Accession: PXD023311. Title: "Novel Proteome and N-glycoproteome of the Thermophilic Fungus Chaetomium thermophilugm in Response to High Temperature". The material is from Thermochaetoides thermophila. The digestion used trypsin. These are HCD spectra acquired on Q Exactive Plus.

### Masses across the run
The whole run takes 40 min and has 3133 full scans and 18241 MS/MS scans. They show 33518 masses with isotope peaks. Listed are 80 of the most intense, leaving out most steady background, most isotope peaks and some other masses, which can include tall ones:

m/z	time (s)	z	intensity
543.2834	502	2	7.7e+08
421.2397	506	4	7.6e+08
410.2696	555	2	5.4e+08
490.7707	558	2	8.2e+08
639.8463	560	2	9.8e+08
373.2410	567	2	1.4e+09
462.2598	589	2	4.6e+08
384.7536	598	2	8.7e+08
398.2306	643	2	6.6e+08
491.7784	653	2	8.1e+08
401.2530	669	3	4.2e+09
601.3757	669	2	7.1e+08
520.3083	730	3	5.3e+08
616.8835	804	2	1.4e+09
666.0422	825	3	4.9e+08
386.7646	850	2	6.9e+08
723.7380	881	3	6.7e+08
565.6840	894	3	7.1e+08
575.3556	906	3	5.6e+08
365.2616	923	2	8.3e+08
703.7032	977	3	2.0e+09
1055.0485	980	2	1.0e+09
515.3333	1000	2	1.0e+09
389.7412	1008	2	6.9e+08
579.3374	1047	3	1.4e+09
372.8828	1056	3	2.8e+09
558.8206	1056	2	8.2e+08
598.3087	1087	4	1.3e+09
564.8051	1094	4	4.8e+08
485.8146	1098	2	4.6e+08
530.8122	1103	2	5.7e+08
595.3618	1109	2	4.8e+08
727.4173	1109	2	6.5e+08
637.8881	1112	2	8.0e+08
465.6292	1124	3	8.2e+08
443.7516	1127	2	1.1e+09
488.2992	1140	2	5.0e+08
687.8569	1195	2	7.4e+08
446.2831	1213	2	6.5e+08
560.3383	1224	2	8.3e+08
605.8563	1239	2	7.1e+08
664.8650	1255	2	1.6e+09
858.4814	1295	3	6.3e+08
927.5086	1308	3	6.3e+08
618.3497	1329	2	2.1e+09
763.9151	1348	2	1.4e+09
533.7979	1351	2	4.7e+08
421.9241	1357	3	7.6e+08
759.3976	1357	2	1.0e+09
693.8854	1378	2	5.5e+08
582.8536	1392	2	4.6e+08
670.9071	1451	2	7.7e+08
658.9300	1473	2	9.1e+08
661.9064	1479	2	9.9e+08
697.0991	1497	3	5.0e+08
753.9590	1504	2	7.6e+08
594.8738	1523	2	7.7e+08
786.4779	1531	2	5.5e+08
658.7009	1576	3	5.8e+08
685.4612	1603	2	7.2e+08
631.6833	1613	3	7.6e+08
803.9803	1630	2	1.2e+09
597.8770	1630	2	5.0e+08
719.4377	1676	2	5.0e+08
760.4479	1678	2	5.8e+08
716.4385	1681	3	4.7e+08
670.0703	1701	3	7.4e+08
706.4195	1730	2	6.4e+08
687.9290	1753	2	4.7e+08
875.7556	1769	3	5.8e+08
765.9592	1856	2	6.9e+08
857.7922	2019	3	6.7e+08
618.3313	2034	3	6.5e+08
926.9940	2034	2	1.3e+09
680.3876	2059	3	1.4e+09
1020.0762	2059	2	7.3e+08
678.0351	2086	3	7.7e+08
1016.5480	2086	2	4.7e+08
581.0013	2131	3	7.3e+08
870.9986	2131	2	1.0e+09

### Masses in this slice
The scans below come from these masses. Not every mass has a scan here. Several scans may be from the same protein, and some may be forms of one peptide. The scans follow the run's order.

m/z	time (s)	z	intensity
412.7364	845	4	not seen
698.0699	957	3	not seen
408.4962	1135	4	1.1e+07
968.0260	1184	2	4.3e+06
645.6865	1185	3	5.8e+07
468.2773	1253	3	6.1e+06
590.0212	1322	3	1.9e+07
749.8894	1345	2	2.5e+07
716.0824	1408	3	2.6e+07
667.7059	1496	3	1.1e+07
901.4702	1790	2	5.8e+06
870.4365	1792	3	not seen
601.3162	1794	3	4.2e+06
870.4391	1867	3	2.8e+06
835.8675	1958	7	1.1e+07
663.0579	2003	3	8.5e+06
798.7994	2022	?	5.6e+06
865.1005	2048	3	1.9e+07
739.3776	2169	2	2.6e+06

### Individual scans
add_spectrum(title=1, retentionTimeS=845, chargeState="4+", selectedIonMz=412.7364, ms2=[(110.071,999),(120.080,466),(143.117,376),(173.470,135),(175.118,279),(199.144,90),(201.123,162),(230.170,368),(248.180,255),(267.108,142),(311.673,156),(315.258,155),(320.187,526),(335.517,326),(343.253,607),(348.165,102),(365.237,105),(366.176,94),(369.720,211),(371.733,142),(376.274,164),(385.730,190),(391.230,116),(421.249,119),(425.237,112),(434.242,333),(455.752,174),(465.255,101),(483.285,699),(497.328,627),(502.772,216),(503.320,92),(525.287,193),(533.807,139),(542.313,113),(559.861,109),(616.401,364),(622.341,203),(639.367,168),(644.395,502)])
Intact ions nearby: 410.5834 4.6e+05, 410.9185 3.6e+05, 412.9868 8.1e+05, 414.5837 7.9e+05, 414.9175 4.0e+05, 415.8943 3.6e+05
Rank 1: (tmt)-LPGFHEVPPNRR
ID confidence: high
From: Serine/threonine-protein phosphatase 2A 56 kDa regulatory subunit (CTHT_0061290, G0SF98, Chaetomium thermophilum)
What each peak is:
110.07,H immonium
497.33,b3
343.25,b1
320.19,y5++
644.40,b4
120.08,F immonium
230.17,intact tag
616.40,a4
434.24,y7++
335.52,y8+++
175.12,y1
502.77,y8++
369.72,y6++
622.34,y5-NH3
525.29,y4-NH3
455.75,b6++
639.37,y5
311.67,y5-NH3++
315.26,a1
267.11,int HE
391.23,b5++
542.31,y4
425.24,y7-H2O++
348.17,int HEV-H2O
465.26,int PPNR
366.18,int HEV

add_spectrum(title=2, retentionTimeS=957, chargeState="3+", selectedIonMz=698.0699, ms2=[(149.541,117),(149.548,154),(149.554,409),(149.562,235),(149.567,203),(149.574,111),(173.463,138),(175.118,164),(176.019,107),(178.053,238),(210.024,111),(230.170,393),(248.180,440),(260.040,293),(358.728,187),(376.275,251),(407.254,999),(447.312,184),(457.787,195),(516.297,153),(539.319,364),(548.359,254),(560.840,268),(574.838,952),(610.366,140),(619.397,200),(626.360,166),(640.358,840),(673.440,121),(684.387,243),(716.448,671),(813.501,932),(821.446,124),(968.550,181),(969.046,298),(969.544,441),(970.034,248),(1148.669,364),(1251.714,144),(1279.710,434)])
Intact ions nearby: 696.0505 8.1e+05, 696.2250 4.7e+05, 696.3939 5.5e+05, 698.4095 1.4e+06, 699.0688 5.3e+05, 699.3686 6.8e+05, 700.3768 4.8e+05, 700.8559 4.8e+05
Rank 1: (tmt)-TK(tmt)PEYAMPPATAK(tmt)
ID confidence: high
From: GPI ethanolamine phosphate transferase 3-like protein (CTHT_0023260, G0S4R5, Chaetomium thermophilum)
What each peak is:
407.25,y6++
574.84,b6++
813.50,y6
640.36,b7++
716.45,y5
1279.71,b7
230.17,intact tag
1148.67,b6
539.32,b5++
548.36,y3
376.28,y1
619.40,y4
457.79,b4++
358.73,y5++
447.31,y2
1251.71,a7

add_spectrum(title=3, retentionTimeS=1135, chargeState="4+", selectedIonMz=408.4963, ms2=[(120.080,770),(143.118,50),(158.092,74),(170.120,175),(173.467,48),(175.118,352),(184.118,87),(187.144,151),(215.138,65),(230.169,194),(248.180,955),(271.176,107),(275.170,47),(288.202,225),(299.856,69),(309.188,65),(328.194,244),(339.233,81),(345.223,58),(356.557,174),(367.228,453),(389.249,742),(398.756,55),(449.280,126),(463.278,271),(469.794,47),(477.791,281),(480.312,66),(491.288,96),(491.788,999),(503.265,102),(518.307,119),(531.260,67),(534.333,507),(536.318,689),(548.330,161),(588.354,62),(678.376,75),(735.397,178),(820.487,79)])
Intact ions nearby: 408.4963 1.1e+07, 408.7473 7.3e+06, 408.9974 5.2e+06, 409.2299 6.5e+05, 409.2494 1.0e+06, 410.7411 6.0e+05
Rank 1: (tmt)-EEHK(tmt)LFLTR
ID confidence: medium
Alternatives: (tmt)-EEHK(tmt)LFTLR - very low
Two adjacent residues could be the other way round.
From: Serine/threonine-protein phosphatase 2A 56 kDa regulatory subunit (CTHT_0061290, G0SF98, Chaetomium thermophilum), if the peptide is right
What each peak is (first sequence):
491.79,b4++
120.08,F immonium
389.25,y3
536.32,y4
175.12,y1
328.19,b4+++
230.17,intact tag
548.33,b5++
187.14,int LT-CO
518.31,y4-H2O
158.09,y1-NH3
215.14,int LT

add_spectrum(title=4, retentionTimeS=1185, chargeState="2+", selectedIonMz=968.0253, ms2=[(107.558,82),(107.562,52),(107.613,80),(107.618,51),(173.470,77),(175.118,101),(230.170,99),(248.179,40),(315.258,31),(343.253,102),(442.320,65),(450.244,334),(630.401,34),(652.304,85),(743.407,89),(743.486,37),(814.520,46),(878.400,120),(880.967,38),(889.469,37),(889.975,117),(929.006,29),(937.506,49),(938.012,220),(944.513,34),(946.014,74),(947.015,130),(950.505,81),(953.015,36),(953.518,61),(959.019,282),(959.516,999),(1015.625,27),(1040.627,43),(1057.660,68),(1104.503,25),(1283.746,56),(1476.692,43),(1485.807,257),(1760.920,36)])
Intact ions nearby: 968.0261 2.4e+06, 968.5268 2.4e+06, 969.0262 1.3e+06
Rank 1: (tmt)-LVTSLASRPESDQFR
ID confidence: high
From: Presequence protease, mitochondrial (CTHT_0066280, G0SGG8, Chaetomium thermophilum)
What each peak is:
959.52,precursor-NH3++
450.24,y3
959.02,precursor-H2O++
1485.81,b12
878.40,y7
343.25,b1
175.12,y1
230.17,intact tag
743.41,b12++
652.30,y5
1057.66,b8
442.32,b2
1283.75,b10
814.52,b6
1040.63,b8-NH3
1476.69,y13-NH3
880.97,b14++
743.49,b5
1760.92,b14
630.40,b4
315.26,a1
1104.50,y9-NH3

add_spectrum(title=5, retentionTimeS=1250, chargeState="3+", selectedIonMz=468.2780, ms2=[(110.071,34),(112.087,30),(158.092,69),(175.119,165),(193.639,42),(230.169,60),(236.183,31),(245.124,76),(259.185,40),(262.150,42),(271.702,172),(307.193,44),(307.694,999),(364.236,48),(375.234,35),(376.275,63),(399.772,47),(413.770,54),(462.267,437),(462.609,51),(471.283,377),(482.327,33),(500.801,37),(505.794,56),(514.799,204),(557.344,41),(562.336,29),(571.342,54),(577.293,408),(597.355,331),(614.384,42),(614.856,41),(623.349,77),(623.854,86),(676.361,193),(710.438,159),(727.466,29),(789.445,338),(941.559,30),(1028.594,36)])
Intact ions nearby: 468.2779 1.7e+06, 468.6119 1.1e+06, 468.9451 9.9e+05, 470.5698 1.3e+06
Rank 1: (tmt)-RLDIVDSLSR
ID confidence: high
From: DM2 domain-containing protein (CTHT_0007300, G0RYN3, Chaetomium thermophilum)
What each peak is:
307.69,b3++
462.27,y4
577.29,y5
471.28,b6++
789.45,y7
597.36,b3-NH3
514.80,b7++
676.36,y6
175.12,y1
710.44,b4-NH3
245.12,y2-NH3
158.09,y1-NH3
230.17,intact tag
505.79,b7-H2O++
571.34,b8++
413.77,b5++
364.24,b4++
614.38,b3
262.15,y2
193.64,b1++
614.86,b9++
1028.59,b7
375.23,y3
482.33,b2-NH3
941.56,b6
112.09,R-NH3 immonium
727.47,b4
562.34,b8-H2O++

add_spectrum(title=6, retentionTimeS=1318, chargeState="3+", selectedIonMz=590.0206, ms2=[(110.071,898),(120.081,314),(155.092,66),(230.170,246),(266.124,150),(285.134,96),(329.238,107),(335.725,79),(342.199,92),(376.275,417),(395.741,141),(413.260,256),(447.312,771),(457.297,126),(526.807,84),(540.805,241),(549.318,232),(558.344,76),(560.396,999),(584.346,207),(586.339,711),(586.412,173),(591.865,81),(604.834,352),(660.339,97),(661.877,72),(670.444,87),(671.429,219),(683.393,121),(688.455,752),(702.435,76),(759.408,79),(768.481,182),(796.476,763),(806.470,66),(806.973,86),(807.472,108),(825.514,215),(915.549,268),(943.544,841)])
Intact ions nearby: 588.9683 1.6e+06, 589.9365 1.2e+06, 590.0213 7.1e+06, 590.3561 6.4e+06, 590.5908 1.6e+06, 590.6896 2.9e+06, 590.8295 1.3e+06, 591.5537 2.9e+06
Rank 1: (tmt)-VQEPLFHQLAK(tmt)
ID confidence: high
From: Serine/threonine-protein phosphatase 2A 56 kDa regulatory subunit (CTHT_0061290, G0SF98, Chaetomium thermophilum)
What each peak is:
560.40,y3
110.07,H immonium
943.54,b6
447.31,y2
796.48,b5
688.46,y4
586.34,b3
376.28,y1
604.83,b8++
120.08,F immonium
915.55,a6
413.26,y5++
230.17,intact tag
540.81,b7++
671.43,y4-NH3
825.51,y5
584.35,precursor-NH3+++
768.48,a5
266.12,int HQ
457.30,b2
683.39,b4
329.24,b1
285.13,int FH
670.44,y4-H2O
591.87,y8++
558.34,a3

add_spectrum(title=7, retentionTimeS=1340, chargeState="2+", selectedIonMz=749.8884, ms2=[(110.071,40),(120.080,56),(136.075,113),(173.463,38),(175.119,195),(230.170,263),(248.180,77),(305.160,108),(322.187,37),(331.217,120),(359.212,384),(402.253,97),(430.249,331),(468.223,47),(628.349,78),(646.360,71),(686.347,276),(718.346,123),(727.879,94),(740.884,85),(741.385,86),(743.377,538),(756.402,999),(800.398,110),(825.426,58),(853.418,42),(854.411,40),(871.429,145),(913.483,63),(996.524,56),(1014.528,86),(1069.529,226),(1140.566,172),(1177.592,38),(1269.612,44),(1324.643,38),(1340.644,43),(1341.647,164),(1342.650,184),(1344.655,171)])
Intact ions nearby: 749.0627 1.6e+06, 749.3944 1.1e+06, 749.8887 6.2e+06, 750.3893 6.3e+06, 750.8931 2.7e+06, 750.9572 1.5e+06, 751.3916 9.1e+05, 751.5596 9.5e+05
Rank 1: (tmt)-EAPTN(deam)GLTYFR
ID confidence: high
From: Presequence protease, mitochondrial (CTHT_0066280, G0SGG8, Chaetomium thermophilum)
What each peak is:
756.40,y6
743.38,b5
359.21,b1
430.25,b2
230.17,intact tag
1069.53,y9
175.12,y1
1140.57,y10
871.43,y7
331.22,a1
136.08,Y immonium
800.40,b6
305.16,y2-NH3
402.25,a2
1014.53,b8
741.39,precursor-H2O++ isotope
740.88,precursor-H2O++
628.35,b4
913.48,b7
120.08,F immonium
996.52,b8-H2O
468.22,y3-NH3
853.42,y7-H2O
1177.59,b9
322.19,y2

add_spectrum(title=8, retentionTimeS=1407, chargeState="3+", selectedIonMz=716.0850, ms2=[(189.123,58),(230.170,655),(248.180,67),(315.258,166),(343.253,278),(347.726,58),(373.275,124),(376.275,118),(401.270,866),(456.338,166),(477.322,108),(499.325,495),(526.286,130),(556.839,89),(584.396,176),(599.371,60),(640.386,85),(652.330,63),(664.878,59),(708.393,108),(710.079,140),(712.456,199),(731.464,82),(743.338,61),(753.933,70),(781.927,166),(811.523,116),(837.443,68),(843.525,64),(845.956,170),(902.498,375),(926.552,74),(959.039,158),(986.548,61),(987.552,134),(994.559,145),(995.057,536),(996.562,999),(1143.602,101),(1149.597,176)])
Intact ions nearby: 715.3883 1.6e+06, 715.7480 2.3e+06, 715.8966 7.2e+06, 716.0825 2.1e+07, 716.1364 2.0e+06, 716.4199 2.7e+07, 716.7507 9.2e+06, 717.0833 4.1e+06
Rank 1: (tmt)-ILQFSSEDK(tmt)YTK(tmt)
ID confidence: high
From: Dtdp-4-dehydrorhamnose reductase-like protein (CTHT_0028600, G0S7S0, Chaetomium thermophilum)
What each peak is:
230.17,intact tag
499.33,y4++
902.50,y11++
343.25,b1
584.40,b3
1149.60,b8
845.96,y10++
781.93,y9++
315.26,a1
456.34,b2
710.08,precursor-H2O+++
376.28,y1
708.39,y8++
477.32,y2
556.84,y5++
640.39,y3
731.46,b4
753.93,b9++
837.44,y10-NH3++
664.88,y7++

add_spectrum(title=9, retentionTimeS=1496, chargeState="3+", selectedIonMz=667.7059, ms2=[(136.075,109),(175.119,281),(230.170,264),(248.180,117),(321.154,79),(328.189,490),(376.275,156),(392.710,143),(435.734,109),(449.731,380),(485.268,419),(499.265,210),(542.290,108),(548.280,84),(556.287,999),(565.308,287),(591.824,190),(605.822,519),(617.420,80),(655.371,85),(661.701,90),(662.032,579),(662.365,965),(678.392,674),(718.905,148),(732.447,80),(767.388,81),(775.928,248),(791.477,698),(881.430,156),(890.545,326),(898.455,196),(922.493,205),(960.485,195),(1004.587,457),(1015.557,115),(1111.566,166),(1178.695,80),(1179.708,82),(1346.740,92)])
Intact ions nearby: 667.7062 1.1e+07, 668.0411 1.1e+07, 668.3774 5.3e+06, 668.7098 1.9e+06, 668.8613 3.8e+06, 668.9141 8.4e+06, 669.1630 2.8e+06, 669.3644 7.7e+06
Rank 1: (tmt)-RPGDENVNVIINLYR
ID confidence: high
From: DM2 domain-containing protein (CTHT_0007300, G0RYN3, Chaetomium thermophilum)
What each peak is:
556.29,b8++
662.37,b10++
791.48,y6
678.39,y5
662.03,precursor-NH3+++
605.82,b9++
328.19,b4++
1004.59,y8
449.73,b6++
890.55,y7
565.31,y4
175.12,y1
230.17,intact tag
775.93,b12++
499.27,b7++
898.46,b6
1111.57,b8
881.43,b6-NH3
718.91,b11++
392.71,b5++
136.08,Y immonium
1346.74,y11
661.70,precursor-H2O+++
655.37,b4
548.28,y4-NH3
767.39,b5-NH3
321.15,y2-NH3

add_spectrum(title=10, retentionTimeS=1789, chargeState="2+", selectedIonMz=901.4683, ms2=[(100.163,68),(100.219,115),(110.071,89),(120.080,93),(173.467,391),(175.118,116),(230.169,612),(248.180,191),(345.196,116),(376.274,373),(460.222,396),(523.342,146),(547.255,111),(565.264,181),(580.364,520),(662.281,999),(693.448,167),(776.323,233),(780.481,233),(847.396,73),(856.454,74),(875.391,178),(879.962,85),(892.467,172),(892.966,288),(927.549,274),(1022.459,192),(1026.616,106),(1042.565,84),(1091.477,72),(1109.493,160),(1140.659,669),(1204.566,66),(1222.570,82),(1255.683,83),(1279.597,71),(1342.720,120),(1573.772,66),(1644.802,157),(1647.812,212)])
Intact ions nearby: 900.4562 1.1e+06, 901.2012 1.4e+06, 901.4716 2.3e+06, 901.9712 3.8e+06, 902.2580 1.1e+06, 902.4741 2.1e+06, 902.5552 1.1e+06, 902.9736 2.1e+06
Rank 1: (tmt)-DDSN(deam)NVFSIGFK(tmt)
ID confidence: high
From: Presequence protease, mitochondrial (CTHT_0066280, G0SGG8, Chaetomium thermophilum)
What each peak is:
662.28,b4
1140.66,y8
230.17,intact tag
580.36,y3
460.22,b2
376.27,y1
892.97,precursor-H2O++ isotope
927.55,y6
780.48,y5
776.32,b5
1022.46,b7
875.39,b6
892.47,precursor-H2O++
693.45,y4
1109.49,b8
523.34,y2
1342.72,y10
345.20,b1
547.26,b3
1026.62,y7
120.08,F immonium
1255.68,y9
1222.57,b9
847.40,a6
1091.48,b8-H2O
1279.60,b10
1204.57,b9-H2O

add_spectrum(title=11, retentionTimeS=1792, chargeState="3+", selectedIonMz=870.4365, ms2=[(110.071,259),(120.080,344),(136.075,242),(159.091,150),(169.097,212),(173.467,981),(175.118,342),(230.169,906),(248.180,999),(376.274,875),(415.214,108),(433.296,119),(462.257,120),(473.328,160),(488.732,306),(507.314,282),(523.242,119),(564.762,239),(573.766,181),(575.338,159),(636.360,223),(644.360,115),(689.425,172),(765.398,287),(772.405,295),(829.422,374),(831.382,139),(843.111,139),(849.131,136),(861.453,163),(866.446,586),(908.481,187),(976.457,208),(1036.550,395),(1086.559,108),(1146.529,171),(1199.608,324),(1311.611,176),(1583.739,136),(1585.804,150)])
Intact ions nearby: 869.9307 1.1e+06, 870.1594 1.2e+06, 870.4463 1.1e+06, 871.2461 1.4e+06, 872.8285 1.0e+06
Rank 1: (tmt)-AVNEEGM(ox)STFVYGITEEMK(tmt)
ID confidence: fairly high
From: Presequence protease, mitochondrial (CTHT_0066280, G0SGG8, Chaetomium thermophilum)
What each peak is:
230.17,intact tag
376.27,y1
866.45,y5
1036.55,y7
829.42,b6
120.08,F immonium
1199.61,y8
772.41,b5
765.40,y4
507.31,y2
136.08,Y immonium
636.36,y3
976.46,b7
1311.61,b10
1146.53,b9-H2O

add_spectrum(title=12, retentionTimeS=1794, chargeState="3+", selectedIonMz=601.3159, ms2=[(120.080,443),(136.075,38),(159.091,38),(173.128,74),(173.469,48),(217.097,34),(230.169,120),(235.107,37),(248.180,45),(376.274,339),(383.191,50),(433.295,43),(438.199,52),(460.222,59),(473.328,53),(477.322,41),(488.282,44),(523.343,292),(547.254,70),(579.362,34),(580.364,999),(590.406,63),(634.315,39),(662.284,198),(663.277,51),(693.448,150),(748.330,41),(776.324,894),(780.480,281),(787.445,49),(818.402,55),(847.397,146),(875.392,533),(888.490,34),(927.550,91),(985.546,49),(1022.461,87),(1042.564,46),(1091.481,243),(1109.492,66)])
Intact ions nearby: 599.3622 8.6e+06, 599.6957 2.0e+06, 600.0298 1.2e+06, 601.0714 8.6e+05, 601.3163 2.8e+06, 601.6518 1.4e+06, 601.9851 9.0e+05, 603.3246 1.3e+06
The same neutral mass as scan 10, in a different charge state and at about the same time. Shared peaks include scan 10's b7, b8, y1, y2, y3, y4, y5 and y6.
Rank 1: (tmt)-DDSN(deam)NVFSIGFK(tmt)
ID confidence: fairly high
From: Presequence protease, mitochondrial (CTHT_0066280, G0SGG8, Chaetomium thermophilum)
What each peak is:
580.36,y3
776.32,b5
875.39,b6
120.08,F immonium
376.27,y1
523.34,y2
780.48,y5
1091.48,b8-H2O
662.28,b4
693.45,y4
847.40,a6
230.17,intact tag
927.55,y6
1022.46,b7
547.25,b3
1109.49,b8
460.22,b2
748.33,a5
235.11,int FS
217.10,int FS-H2O

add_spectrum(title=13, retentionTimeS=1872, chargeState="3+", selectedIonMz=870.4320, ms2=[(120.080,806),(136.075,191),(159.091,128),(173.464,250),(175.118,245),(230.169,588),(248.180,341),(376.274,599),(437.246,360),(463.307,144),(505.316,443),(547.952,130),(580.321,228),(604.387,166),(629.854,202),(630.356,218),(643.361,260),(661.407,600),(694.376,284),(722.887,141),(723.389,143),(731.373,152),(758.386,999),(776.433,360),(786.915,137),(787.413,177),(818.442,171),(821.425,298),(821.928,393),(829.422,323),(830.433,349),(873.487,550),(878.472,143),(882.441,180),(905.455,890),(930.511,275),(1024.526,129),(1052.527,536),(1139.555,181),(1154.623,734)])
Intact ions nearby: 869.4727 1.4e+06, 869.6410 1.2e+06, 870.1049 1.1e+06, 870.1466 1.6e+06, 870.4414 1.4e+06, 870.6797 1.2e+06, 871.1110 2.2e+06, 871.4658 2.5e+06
Rank 1: (tmt)-AVNEEGMSTFVYGITEEM(ox)K(tmt)
ID confidence: fairly high
From: Presequence protease, mitochondrial (CTHT_0066280, G0SGG8, Chaetomium thermophilum)
What each peak is:
120.08,F immonium
376.27,y1
230.17,intact tag
829.42,b6
643.36,b4
136.08,Y immonium
882.44,y5
818.44,y5-CH4SO
731.37,y10++
Likely co-fragmented peptide: (tmt)-DQGIDFFSSNVELGPNGVEK(tmt), 3+, precursor 870.78. Ions: y2 505.32, y3 604.39, y4 661.41, b5 758.39, b6 905.46, b7 1052.53, b8 1139.56

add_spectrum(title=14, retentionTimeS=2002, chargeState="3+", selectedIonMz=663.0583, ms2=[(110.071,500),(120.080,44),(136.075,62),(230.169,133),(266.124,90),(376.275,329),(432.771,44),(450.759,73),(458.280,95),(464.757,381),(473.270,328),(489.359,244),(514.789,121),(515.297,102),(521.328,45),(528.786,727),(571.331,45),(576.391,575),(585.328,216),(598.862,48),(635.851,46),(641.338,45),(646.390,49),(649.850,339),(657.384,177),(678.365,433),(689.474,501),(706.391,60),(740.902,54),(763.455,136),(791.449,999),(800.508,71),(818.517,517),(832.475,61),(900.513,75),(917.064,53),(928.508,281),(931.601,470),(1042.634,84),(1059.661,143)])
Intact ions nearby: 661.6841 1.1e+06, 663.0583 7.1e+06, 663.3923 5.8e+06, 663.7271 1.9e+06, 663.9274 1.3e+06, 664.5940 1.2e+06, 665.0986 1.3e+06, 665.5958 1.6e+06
Rank 1: (tmt)-IDGYLHQLELSLK(tmt)
ID confidence: high
From: Presequence protease, mitochondrial (CTHT_0066280, G0SGG8, Chaetomium thermophilum)
What each peak is:
791.45,b5
528.79,b7++
576.39,y3
818.52,y5
689.47,y4
110.07,H immonium
931.60,y6
678.37,b4
464.76,b6++
649.85,b9++
376.28,y1
928.51,b6
489.36,y2
585.33,b8++
657.38,precursor-NH3+++
1059.66,y7
763.46,a5
230.17,intact tag
515.30,b3
458.28,b2
266.12,int HQ
1042.63,y7-NH3
900.51,a6
800.51,y5-H2O
136.08,Y immonium
706.39,b10++
740.90,b11-H2O++
598.86,y8++
521.33,y7-H2O++
641.34,b9-NH3++

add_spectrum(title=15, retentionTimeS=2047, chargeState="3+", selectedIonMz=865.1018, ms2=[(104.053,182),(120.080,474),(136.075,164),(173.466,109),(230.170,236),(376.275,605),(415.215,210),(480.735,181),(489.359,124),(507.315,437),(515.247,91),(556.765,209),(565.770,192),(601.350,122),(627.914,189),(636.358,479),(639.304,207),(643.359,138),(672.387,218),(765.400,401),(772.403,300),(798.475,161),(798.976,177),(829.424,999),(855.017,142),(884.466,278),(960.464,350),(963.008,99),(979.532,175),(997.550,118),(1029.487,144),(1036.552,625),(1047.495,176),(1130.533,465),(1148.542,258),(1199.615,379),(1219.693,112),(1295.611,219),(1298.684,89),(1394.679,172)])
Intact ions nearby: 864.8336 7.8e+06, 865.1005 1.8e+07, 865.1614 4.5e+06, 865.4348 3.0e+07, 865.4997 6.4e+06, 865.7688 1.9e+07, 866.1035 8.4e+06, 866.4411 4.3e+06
Compared with scan 13, this peptide measures about 15.99 Da lighter. Recurring here: that scan's b4, b6 and y1.
Rank 1: (tmt)-AVNEEGMSTFVYGITEEMK(tmt)
ID confidence: high
From: Presequence protease, mitochondrial (CTHT_0066280, G0SGG8, Chaetomium thermophilum)
What each peak is:
829.42,b6
1036.55,y7
376.28,y1
636.36,y3
120.08,F immonium
1130.53,b9-H2O
507.32,y2
765.40,y4
1199.62,y8
960.46,b7
772.40,b5
1148.54,b9
230.17,intact tag
1295.61,b10
104.05,M immonium
1047.50,b8
979.53,y6
1394.68,b11
136.08,Y immonium
1029.49,b8-H2O
643.36,b4
1298.68,y9

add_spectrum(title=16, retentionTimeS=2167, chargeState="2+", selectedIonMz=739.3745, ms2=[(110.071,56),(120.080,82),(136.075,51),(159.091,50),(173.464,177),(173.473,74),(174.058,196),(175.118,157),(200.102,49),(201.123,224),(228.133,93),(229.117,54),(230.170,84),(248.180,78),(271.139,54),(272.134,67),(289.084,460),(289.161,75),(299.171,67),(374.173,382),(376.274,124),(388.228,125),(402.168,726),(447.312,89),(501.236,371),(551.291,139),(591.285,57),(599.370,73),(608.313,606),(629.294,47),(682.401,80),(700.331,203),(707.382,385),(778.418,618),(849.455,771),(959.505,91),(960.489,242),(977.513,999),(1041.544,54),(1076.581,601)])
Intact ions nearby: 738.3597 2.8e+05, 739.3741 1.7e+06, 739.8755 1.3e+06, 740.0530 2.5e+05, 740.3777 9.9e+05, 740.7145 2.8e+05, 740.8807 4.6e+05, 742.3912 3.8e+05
Rank 1: (ac)-MDIVQAAVGYVNR
ID confidence: high
From: Vacuolar protein sorting-associated protein 45 (CTHT_0023980, G0S539, Chaetomium thermophilum)
What each peak is:
977.51,y9
849.46,y8
402.17,b3
778.42,y7
608.31,y5
1076.58,y10
289.08,b2
707.38,y6
374.17,a3
501.24,b4
960.49,y9-NH3
201.12,int DI-CO
700.33,b6
174.06,b1
175.12,y1
551.29,y4
388.23,y3
228.13,int VQ
289.16,y2
272.13,y2-NH3
299.17,int VQA
591.29,y5-NH3
229.12,int DI
271.14,int QAA
136.08,Y immonium
200.10,int QA
629.29,b5

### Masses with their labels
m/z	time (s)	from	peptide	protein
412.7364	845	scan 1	(tmt)-LPGFHEVPPNRR	Serine/threonine-protein phosphatase 2A 56 kDa regulatory subunit (G0SF98)
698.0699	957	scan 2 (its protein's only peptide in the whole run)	(tmt)-TK(tmt)PEYAMPPATAK(tmt)	GPI ethanolamine phosphate transferase 3-like protein (G0S4R5) (rests on one peptide)
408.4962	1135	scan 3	(tmt)-EEHK(tmt)LFLTR (uncertain)	Serine/threonine-protein phosphatase 2A 56 kDa regulatory subunit (G0SF98), if the peptide is right
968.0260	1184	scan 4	(tmt)-LVTSLASRPESDQFR	Presequence protease, mitochondrial (G0SGG8)
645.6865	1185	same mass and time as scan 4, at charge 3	(tmt)-LVTSLASRPESDQFR	Presequence protease, mitochondrial (G0SGG8)
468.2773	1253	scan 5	(tmt)-RLDIVDSLSR	DM2 domain-containing protein (G0RYN3)
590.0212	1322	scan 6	(tmt)-VQEPLFHQLAK(tmt)	Serine/threonine-protein phosphatase 2A 56 kDa regulatory subunit (G0SF98)
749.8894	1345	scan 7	(tmt)-EAPTN(deam)GLTYFR	Presequence protease, mitochondrial (G0SGG8)
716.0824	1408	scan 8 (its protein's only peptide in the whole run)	(tmt)-ILQFSSEDK(tmt)YTK(tmt)	Dtdp-4-dehydrorhamnose reductase-like protein (G0S7S0) (rests on one peptide)
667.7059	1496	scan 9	(tmt)-RPGDENVNVIINLYR	DM2 domain-containing protein (G0RYN3)
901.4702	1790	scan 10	(tmt)-DDSN(deam)NVFSIGFK(tmt)	Presequence protease, mitochondrial (G0SGG8)
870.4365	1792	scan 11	(tmt)-AVNEEGM(ox)STFVYGITEEMK(tmt)	Presequence protease, mitochondrial (G0SGG8)
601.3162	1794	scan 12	(tmt)-DDSN(deam)NVFSIGFK(tmt)	Presequence protease, mitochondrial (G0SGG8)
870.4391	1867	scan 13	(tmt)-AVNEEGMSTFVYGITEEM(ox)K(tmt)	Presequence protease, mitochondrial (G0SGG8)
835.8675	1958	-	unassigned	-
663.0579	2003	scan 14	(tmt)-IDGYLHQLELSLK(tmt)	Presequence protease, mitochondrial (G0SGG8)
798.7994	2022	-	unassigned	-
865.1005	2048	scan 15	(tmt)-AVNEEGMSTFVYGITEEMK(tmt)	Presequence protease, mitochondrial (G0SGG8)
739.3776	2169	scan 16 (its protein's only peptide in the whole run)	(ac)-MDIVQAAVGYVNR	Vacuolar protein sorting-associated protein 45 (G0S539) (rests on one peptide)

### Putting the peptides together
- Scans 1 and 6: 2 peptides of Serine/threonine-protein phosphatase 2A 56 kDa regulatory subunit (CTHT_0061290, G0SF98, Chaetomium thermophilum). These scans cover residues 195-206 and 490-500 of its 696 residues. Scan 3 may belong here too.
- Scans 4, 7, 10, 11, 12, 13, 14 and 15: 5 peptides of Presequence protease, mitochondrial (CTHT_0066280, G0SGG8, Chaetomium thermophilum). These scans cover residues 62-73, 410-422, 579-589, 741-755 and 933-951 of its 1011 residues.
- Scans 5 and 9: 2 peptides of DM2 domain-containing protein (CTHT_0007300, G0RYN3, Chaetomium thermophilum). These scans cover residues 113-122 and 276-290 of its 539 residues.